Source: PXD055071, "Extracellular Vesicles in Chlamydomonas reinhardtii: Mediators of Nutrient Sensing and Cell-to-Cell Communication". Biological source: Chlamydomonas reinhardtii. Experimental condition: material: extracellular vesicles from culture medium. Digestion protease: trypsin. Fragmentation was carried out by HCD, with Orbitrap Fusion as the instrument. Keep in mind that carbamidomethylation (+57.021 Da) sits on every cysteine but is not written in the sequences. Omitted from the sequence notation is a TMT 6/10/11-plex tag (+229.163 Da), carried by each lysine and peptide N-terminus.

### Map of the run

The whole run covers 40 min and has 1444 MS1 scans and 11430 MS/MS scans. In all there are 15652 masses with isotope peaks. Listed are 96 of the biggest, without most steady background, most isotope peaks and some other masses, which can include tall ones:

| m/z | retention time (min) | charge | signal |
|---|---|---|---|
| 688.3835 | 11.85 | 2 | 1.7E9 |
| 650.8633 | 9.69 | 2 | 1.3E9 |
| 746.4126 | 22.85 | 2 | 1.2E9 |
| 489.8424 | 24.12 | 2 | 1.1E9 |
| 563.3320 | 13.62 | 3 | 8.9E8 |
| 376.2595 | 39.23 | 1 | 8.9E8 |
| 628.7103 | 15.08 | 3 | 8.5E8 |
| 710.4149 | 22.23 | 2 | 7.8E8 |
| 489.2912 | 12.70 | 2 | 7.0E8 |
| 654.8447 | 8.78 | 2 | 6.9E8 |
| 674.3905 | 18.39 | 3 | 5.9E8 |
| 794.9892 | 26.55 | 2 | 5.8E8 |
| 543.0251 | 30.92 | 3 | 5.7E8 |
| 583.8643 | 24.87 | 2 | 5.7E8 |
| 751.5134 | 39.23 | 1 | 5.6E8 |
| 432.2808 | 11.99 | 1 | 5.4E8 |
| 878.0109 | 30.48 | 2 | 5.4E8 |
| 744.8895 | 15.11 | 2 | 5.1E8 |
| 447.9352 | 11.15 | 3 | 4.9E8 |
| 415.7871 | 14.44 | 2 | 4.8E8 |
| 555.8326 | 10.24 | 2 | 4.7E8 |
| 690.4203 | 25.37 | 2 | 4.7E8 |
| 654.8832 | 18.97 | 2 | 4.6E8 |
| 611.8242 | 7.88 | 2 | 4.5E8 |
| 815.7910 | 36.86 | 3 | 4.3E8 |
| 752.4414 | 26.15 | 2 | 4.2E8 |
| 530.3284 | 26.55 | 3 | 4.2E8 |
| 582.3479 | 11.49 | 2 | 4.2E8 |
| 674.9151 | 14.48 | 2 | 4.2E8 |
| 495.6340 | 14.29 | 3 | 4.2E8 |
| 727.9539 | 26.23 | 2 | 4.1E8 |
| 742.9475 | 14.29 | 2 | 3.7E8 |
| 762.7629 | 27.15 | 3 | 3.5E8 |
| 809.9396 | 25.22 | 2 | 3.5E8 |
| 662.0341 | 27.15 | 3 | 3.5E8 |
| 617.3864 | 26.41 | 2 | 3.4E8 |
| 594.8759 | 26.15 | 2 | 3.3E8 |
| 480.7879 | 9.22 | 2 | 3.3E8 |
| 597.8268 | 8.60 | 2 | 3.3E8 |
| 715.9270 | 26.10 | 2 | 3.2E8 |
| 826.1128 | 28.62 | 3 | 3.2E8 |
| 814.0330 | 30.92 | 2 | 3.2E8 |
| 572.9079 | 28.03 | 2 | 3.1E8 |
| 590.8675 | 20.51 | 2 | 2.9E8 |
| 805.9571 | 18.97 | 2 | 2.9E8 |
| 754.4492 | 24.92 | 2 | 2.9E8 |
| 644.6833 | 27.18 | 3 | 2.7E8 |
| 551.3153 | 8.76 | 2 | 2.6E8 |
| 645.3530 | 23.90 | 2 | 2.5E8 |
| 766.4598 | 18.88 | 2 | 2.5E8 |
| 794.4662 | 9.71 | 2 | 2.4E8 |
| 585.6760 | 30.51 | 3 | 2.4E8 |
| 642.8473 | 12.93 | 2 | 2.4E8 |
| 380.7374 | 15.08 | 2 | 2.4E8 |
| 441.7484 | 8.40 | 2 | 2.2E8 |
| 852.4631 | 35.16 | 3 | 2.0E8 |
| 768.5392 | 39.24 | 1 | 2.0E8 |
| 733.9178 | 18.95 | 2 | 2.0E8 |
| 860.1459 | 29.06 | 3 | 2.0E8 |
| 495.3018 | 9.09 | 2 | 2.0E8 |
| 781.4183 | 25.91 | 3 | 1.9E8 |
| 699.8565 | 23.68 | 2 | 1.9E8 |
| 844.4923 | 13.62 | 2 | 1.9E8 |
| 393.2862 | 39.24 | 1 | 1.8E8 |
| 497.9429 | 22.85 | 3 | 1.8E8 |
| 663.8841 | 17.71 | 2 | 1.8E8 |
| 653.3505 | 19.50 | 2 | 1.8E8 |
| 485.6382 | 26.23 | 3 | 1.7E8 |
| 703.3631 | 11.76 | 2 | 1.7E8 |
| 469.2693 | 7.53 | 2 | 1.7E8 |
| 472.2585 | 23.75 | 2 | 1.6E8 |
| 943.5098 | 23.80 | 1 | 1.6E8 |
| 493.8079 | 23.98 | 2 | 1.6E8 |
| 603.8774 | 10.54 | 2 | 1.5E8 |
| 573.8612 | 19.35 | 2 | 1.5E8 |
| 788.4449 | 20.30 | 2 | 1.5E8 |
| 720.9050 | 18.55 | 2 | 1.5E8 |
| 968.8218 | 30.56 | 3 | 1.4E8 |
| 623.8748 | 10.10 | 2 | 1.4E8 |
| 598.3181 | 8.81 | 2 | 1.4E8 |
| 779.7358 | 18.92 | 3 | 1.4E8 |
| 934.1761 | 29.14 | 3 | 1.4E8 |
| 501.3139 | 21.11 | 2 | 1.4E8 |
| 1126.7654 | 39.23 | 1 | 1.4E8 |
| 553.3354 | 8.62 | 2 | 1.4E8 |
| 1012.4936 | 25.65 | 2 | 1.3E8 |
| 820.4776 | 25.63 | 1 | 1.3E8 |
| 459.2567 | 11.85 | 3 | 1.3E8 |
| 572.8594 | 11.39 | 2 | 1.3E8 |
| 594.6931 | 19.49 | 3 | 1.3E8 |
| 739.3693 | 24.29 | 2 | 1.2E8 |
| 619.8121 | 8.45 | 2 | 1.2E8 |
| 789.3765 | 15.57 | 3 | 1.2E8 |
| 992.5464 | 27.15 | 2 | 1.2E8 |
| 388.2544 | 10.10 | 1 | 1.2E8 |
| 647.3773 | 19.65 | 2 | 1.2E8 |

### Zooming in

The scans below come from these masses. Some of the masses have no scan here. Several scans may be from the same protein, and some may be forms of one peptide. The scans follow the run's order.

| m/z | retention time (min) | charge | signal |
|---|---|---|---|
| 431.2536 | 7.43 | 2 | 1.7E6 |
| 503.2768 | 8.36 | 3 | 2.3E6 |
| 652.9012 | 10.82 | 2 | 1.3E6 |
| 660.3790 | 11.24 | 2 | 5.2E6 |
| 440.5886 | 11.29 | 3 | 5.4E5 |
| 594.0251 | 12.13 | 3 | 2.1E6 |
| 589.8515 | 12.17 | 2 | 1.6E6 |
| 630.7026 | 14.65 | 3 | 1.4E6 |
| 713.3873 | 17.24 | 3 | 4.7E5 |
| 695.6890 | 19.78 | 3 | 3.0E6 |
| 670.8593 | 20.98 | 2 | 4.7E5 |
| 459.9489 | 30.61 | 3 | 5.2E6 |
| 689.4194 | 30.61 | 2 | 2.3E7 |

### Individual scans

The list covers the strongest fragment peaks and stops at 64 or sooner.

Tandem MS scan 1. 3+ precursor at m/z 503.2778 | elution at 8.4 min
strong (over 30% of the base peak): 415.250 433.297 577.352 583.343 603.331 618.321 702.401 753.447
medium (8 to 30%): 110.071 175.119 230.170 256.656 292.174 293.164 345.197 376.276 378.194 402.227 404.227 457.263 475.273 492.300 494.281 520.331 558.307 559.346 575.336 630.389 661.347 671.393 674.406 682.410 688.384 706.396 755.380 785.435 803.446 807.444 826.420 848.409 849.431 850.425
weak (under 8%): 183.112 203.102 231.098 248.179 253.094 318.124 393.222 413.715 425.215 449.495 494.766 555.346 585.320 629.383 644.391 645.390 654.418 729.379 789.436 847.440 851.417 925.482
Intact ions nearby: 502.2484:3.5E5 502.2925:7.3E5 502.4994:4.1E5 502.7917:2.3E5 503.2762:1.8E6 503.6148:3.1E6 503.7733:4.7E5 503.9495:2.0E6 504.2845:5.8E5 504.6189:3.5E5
Potential peptides:
* GQPAVAHDVATGR	0.99
Source protein: Cytochrome b561 domain-containing protein (CHLRE_03g149050v5, A0A2K3DVM3)
Peak labels:
y6: 618.321
b4: 583.343
b2: 415.250
b6: 753.447
b5: 682.410
y7: 755.380
imm H: 110.071
y8: 826.420
whole tag: 230.170
y7^2: 378.194
y1: 175.119
y4: 404.227
a5: 654.418
y9: 925.482
y8^2: 413.715
a4: 555.346

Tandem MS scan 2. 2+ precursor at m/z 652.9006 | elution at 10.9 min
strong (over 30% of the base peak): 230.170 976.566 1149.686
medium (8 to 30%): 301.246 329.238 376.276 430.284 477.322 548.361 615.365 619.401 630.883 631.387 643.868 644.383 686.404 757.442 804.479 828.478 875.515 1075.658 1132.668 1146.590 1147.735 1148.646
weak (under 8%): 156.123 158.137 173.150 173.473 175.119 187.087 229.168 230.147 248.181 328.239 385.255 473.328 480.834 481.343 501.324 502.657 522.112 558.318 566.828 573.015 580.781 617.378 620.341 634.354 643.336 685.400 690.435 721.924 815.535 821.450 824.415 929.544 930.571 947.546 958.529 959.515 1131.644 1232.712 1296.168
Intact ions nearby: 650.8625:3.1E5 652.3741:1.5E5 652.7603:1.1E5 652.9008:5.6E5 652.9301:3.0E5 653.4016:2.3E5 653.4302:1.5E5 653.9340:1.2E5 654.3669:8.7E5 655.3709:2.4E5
Potential peptides:
* VTANAAATK	0.99
Source protein: Endoglucanase (CHLRE_06g270500v5, A0A2K3DNC9)
Peak labels:
whole tag: 230.170
y8: 976.566
precursor-NH3^2: 644.383
b1: 329.238
y1: 376.276
y4: 619.401
b5: 686.404
a1: 301.246
y2: 477.322
b2: 430.284
y7: 875.515
b6: 757.442
b4: 615.365
b7: 828.478
y6: 804.479
y3: 548.361
b3: 501.324
y5: 690.435
a3: 473.328

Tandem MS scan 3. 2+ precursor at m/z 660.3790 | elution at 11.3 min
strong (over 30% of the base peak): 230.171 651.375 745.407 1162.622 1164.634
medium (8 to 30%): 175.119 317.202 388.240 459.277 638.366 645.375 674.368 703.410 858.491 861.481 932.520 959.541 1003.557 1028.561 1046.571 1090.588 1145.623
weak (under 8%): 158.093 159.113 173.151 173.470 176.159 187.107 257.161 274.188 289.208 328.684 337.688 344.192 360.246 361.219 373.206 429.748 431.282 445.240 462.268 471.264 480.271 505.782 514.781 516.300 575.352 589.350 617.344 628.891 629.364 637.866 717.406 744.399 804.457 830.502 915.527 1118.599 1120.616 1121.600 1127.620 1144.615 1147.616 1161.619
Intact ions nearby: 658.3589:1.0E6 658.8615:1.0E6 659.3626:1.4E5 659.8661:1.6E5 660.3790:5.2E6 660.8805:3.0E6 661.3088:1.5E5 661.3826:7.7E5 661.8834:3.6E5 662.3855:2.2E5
Potential peptides:
* SAAGTGAITSVR	0.99
Source protein: Rubisco LSMT substrate-binding domain-containing protein (CHLRE_09g388500v5, A0A2K3DDP1)
Peak labels:
b7: 745.407
precursor-H2O^2: 651.375
whole tag: 230.171
y1: 175.119
y11: 1003.557
b8: 858.491
y9: 861.481
y10: 932.520
b1: 317.202
b6: 674.368
b2: 388.240
b3: 459.277
b9: 959.541
b10-H2O: 1028.561
b10: 1046.571
y7: 703.410
int(AITS): 373.206
b5: 617.344
y2-NH3: 257.161
y4-NH3: 445.240
a2: 360.246
a1: 289.208
y3-NH3: 344.192
y8: 804.457
b4: 516.300
b11-H2O: 1127.620
y4: 462.268
y1-NH3: 158.093
a7: 717.406
y6-NH3: 629.364
a3: 431.282
y3: 361.219
y2: 274.188
int(SV-CO): 159.113
int(SV): 187.107
y5: 575.352
a5: 589.350

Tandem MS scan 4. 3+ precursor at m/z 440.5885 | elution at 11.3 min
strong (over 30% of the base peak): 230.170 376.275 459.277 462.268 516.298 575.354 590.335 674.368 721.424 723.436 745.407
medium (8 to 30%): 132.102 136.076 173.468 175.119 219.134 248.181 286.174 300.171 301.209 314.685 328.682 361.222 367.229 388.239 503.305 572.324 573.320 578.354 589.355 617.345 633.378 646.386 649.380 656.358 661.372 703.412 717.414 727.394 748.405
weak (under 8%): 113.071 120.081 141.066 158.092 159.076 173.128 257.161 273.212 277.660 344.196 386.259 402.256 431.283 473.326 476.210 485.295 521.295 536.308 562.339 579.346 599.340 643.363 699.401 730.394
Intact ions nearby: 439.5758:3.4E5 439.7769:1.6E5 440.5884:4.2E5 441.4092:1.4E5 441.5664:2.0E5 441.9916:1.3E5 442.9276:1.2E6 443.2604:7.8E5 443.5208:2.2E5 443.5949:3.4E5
The same neutral mass as scan 3, in a different charge state and at about the same time. The peaks in common include scan 3's b5, b6, b7, y1, y3, y4, y5 and y7.
Potential peptides:
* SAAGTGAITSVR	0.99
Source protein: Rubisco LSMT substrate-binding domain-containing protein (CHLRE_09g388500v5, A0A2K3DDP1)
Peak labels:
y4: 462.268
b6: 674.368
y5: 575.354
whole tag: 230.170
b4: 516.298
b7: 745.407
b3: 459.277
y1: 175.119
y7: 703.412
b2: 388.239
y3: 361.222
y6: 646.386
b7-H2O: 727.394
b6-H2O: 656.358
b5: 617.345
a7: 717.414
a5: 589.355
y2-NH3: 257.161
y1-NH3: 158.092
int(GT-H2O): 141.066
b5-H2O: 599.340
y3-NH3: 344.196
a3: 431.283
int(GT): 159.076

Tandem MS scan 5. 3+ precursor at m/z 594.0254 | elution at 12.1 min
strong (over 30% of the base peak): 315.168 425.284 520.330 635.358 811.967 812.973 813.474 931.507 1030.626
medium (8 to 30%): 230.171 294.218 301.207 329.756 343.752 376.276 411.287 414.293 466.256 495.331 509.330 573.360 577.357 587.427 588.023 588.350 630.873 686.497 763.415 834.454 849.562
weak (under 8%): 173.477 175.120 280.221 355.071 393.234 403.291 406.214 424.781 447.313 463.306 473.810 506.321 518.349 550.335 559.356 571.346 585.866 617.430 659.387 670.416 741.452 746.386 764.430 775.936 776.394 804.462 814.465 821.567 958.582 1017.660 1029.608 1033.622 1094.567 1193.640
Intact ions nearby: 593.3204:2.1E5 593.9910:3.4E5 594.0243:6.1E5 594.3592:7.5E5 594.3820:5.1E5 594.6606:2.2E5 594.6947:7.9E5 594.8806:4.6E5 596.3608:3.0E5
Potential peptides:
* KVYPAQDGSK	0.99
Source protein: ABC transporter domain-containing protein (CHLRE_14g618400v5, A0A2K3CXR7)
Peak labels:
b3^2: 425.284
y7: 931.507
y3: 520.330
y4: 635.358
whole tag: 230.171
b7^2: 630.873
b2^2: 343.752
b5^2: 509.330
precursor-NH3^3: 588.350
b3: 849.562
y5: 763.415
b6^2: 573.360
y6: 834.454
y1: 376.276
y7^2: 466.256
b2: 686.497
b1^2: 294.218
precursor-H2O^3: 588.023
b1: 587.427
y8: 1094.567
y5-NH3: 746.386
b4^2: 473.810
b5: 1017.660
y9: 1193.640
a3: 821.567
y2: 463.306
b8^2: 659.387

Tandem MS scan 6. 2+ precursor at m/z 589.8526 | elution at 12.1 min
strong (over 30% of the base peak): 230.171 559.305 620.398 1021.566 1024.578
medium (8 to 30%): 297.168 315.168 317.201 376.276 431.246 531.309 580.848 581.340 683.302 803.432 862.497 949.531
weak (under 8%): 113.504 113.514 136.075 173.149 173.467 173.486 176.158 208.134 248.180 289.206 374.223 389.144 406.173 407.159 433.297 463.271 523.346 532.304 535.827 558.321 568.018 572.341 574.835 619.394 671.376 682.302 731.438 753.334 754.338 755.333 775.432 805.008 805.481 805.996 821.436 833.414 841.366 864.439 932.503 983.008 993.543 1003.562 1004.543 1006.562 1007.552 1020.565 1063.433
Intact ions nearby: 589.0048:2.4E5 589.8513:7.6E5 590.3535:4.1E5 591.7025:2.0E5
Potential peptides:
* SGGQPFK	0.99
Source protein: FK506-binding protein (CHLRE_14g616100v5, A0A2K3CXM5)
Peak labels:
y3: 620.398
b4: 559.305
whole tag: 230.171
y1: 376.276
y6: 862.497
a4: 531.309
precursor-NH3^2: 581.340
precursor-H2O^2: 580.848
b6: 803.432
b3: 431.246
b1: 317.201
y5: 805.481
a6: 775.432
b2: 374.223
y2: 523.346
a1: 289.206
y4-NH3: 731.438

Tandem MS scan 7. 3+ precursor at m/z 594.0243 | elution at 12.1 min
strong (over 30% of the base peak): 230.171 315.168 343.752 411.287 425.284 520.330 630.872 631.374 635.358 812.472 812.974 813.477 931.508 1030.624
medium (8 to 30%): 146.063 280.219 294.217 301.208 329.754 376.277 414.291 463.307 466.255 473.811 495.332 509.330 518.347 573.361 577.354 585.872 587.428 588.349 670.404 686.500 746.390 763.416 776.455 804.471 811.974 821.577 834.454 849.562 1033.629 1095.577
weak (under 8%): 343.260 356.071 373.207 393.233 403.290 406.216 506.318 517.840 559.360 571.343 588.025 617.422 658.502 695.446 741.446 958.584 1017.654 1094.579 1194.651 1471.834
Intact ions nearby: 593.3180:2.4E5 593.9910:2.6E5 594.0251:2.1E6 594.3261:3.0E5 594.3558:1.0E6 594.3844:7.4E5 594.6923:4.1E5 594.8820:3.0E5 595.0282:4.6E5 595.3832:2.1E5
Same precursor as scan 5 and at about the same time. The peaks in common include that scan's y2, y3, y4, y5, y6, y7, y7^2 and y8.
Potential peptides:
* KVYPAQDGSK	0.99
Source protein: ABC transporter domain-containing protein (CHLRE_14g618400v5, A0A2K3CXR7)
Peak labels:
b3^2: 425.284
y7: 931.508
y3: 520.330
whole tag: 230.171
y4: 635.358
b2^2: 343.752
b7^2 13C: 631.374
b7^2: 630.872
b3: 849.562
y5: 763.416
b5^2: 509.330
precursor-NH3^3: 588.349
y1: 376.277
y6: 834.454
b6^2: 573.361
b1: 587.428
b2: 686.500
y7^2: 466.255
y5-NH3: 746.390
b1^2: 294.217
y2: 463.307
b4^2: 473.811
y8 13C: 1095.577
y8: 1094.579
b5: 1017.654
precursor-H2O^3: 588.025
y5-H2O^2: 373.207
a2: 658.502

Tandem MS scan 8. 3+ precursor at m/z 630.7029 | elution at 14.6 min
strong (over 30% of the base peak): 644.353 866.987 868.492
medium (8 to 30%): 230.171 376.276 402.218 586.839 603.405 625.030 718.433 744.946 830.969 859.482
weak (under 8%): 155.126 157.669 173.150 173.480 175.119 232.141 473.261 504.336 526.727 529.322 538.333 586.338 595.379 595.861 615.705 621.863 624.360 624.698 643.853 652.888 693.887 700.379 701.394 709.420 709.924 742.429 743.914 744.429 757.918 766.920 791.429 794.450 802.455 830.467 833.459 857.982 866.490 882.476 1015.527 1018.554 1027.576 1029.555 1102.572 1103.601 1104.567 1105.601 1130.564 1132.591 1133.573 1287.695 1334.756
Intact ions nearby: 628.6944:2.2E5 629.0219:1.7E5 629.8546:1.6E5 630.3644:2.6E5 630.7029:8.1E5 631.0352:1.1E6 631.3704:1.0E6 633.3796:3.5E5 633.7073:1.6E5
Potential peptides:
* GDALNKDDVQK	0.99
Source protein: NAD(P)-binding domain-containing protein (CHLRE_06g300700v5, A0A2K3DR14)
Peak labels:
b8^2: 644.353
whole tag: 230.171
y3: 603.405
y9^2: 744.946
b7^2: 586.839
precursor-NH3^3: 625.030
b2: 402.218
y4: 718.433
y1: 376.276
precursor-H2O^3: 624.698
y2: 504.336
y5: 833.459
b4: 586.338
b10^2: 757.918
b9^2: 693.887
b6^2: 529.322
y7^2: 652.888
b3: 473.261
y6^2: 595.861
b5: 700.379
y8^2 13C: 709.924
y4-NH3: 701.394
y8^2: 709.420
y10^2: 802.455
b8: 1287.695

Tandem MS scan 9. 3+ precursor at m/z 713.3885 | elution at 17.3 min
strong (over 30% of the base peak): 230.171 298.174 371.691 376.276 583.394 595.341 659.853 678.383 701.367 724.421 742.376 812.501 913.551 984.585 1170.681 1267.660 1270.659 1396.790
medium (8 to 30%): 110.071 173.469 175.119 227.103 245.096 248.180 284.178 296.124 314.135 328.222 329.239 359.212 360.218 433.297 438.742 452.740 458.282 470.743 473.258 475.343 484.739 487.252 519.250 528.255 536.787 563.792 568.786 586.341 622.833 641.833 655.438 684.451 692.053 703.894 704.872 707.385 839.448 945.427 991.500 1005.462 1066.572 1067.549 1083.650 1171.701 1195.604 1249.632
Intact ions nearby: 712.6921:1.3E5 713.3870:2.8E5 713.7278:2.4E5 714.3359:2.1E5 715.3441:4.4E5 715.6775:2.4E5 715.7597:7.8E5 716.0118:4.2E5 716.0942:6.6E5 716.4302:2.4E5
Potential peptides:
* VEHM[Oxidation]PESVATQTPIVVR	0.99
Source protein: ABC transporter domain-containing protein (CHLRE_14g618400v5, A0A2K3CXR7)
Peak labels:
y9: 984.585
y8: 913.551
b3: 595.341
b4: 742.376
whole tag: 230.171
b3^2: 298.174
y11: 1170.681
b4^2: 371.691
y5: 583.394
b4-CH4SO: 678.383
y13: 1396.790
y7: 812.501
b7^2: 528.255
b7-H2O^2: 519.250
b2: 458.282
y10: 1083.650
b6^2: 484.739
y1: 175.119
precursor-CH4SO^3: 692.053
b8-H2O^2: 568.786
precursor-H2O^3: 707.385
int(PES-H2O): 296.124
int(PE): 227.103
b7-CH4SO: 991.500
int(M[Oxidation]P): 245.096
int(PES): 314.135
imm H: 110.071
b1: 329.239

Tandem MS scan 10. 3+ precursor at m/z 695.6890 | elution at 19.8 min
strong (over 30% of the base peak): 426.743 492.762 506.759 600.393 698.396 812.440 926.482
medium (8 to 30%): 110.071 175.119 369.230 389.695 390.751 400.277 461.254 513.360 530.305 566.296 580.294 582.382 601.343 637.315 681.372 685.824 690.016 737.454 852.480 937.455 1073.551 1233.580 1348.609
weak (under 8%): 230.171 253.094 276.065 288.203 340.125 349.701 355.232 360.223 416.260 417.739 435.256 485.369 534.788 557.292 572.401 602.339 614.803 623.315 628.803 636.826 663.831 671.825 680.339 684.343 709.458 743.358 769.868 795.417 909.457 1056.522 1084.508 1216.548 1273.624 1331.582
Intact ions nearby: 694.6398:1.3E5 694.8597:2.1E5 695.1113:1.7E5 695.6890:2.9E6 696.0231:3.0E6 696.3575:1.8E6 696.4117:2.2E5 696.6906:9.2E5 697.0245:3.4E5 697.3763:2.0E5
Potential peptides:
* GLISHDCFNNPANQLR	0.99
Source protein: Endoglucanase (CHLRE_06g270500v5, A0A2K3DNC9)
Peak labels:
y6: 698.396
b6^2: 426.743
b4: 600.393
y8: 926.482
b7^2: 506.759
y7: 812.440
imm H: 110.071
b3: 513.360
b9^2: 637.315
precursor-NH3^3: 690.016
y9: 1073.551
y10: 1233.580
b6: 852.480
y4: 530.305
y11: 1348.609
b2: 400.277
y1: 175.119
b10-NH3^2: 685.824
b5: 737.454
b4-H2O: 582.382
y5: 601.343
y6-NH3: 681.372
b5^2: 369.230
b8^2: 580.294
y8-NH3: 909.457
y6^2: 349.701
y7-NH3: 795.417
int(HD): 253.094
a5: 709.458
b9: 1273.624
int(DC): 276.065
b5-H2O^2: 360.223
y10-NH3: 1216.548
y9-NH3: 1056.522
whole tag: 230.171
a4: 572.401
int(SHD): 340.125
y3: 416.260
y11-NH3: 1331.582
b12-NH3^2: 769.868
y2: 288.203
a3: 485.369
b9-NH3^2: 628.803
b6-H2O^2: 417.739

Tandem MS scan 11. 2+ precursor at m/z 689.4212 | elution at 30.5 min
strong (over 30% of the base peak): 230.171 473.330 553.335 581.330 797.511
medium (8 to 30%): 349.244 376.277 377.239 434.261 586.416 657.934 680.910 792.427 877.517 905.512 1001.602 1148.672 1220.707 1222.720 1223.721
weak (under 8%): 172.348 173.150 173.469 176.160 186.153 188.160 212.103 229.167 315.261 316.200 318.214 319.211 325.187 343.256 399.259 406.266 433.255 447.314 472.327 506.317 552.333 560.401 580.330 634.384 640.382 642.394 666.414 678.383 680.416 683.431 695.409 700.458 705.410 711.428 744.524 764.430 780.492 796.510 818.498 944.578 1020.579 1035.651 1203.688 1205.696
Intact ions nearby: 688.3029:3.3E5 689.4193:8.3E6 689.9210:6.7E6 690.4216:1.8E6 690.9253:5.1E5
Potential peptides:
* FGFPNLPK	0.99
Source protein: ABC transporter domain-containing protein (CHLRE_14g618400v5, A0A2K3CXR7)
Peak labels:
y2: 473.330
y5: 797.511
b3: 581.330
whole tag: 230.171
a3: 553.335
b2: 434.261
b6: 905.512
b5: 792.427
b1: 377.239
precursor-NH3^2: 680.910
a6: 877.517
y7: 1001.602
y3: 586.416
a1: 349.244
y1: 376.277
y4: 700.458
y6: 944.578
precursor-H2O^2: 680.416
int(PN): 212.103
a5: 764.430
int(PNL): 325.187
y4-NH3: 683.431
y5-NH3: 780.492
a2: 406.266
y5^2: 399.259
b4: 678.383

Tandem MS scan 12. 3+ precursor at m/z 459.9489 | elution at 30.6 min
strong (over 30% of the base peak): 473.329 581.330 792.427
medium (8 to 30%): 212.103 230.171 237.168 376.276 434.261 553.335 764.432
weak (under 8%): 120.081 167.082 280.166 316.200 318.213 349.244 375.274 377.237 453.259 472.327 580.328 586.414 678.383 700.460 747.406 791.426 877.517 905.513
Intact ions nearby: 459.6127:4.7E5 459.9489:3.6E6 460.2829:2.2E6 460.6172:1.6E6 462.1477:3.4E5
Same neutral mass as scan 11, at another charge and at about the same time. Shared peaks include scan 11's b3, b4, b5, b6, y1, y2, y3 and y4.
Potential peptides:
* FGFPNLPK	0.99
Source protein: ABC transporter domain-containing protein (CHLRE_14g618400v5, A0A2K3CXR7)
Peak labels:
y2: 473.329
b3: 581.330
b5: 792.427
y1: 376.276
y2^2: 237.168
a3: 553.335
b2: 434.261
int(PN): 212.103
whole tag: 230.171
a5: 764.432
b1: 377.237
a6: 877.517
imm F: 120.081
y3: 586.414
b6: 905.513
b4: 678.383
a1: 349.244
y4: 700.460

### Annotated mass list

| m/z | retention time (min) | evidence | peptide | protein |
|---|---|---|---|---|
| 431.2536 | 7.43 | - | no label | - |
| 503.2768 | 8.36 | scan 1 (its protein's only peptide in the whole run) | GQPAVAHDVATGR | Cytochrome b561 domain-containing protein (A0A2K3DVM3) (rests on one peptide) |
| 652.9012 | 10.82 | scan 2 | VTANAAATK | Endoglucanase (A0A2K3DNC9) |
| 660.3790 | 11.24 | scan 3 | SAAGTGAITSVR | Rubisco LSMT substrate-binding domain-containing protein (A0A2K3DDP1) |
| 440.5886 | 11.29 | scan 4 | SAAGTGAITSVR | Rubisco LSMT substrate-binding domain-containing protein (A0A2K3DDP1) |
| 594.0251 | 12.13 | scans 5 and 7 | KVYPAQDGSK | ABC transporter domain-containing protein (A0A2K3CXR7) |
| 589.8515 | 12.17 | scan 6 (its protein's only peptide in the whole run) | SGGQPFK | FK506-binding protein (A0A2K3CXM5) (rests on one peptide) |
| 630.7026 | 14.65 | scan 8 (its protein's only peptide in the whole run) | GDALNKDDVQK | NAD(P)-binding domain-containing protein (A0A2K3DR14) (rests on one peptide) |
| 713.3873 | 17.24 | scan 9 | VEHM[Oxidation]PESVATQTPIVVR | ABC transporter domain-containing protein (A0A2K3CXR7) |
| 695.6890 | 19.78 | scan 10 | GLISHDCFNNPANQLR | Endoglucanase (A0A2K3DNC9) |
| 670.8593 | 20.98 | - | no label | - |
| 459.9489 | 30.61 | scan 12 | FGFPNLPK | ABC transporter domain-containing protein (A0A2K3CXR7) |
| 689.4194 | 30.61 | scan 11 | FGFPNLPK | ABC transporter domain-containing protein (A0A2K3CXR7) |

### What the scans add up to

- Scans 2 and 10: 2 peptides of Endoglucanase (CHLRE_06g270500v5, A0A2K3DNC9). These scans cover residues 119-134 and 658-666 of its 1073 residues.
- Scans 5, 7, 9, 11 and 12: 3 peptides of ABC transporter domain-containing protein (CHLRE_14g618400v5, A0A2K3CXR7). These scans cover residues 386-393, 700-716 and 720-729 of its 1034 residues.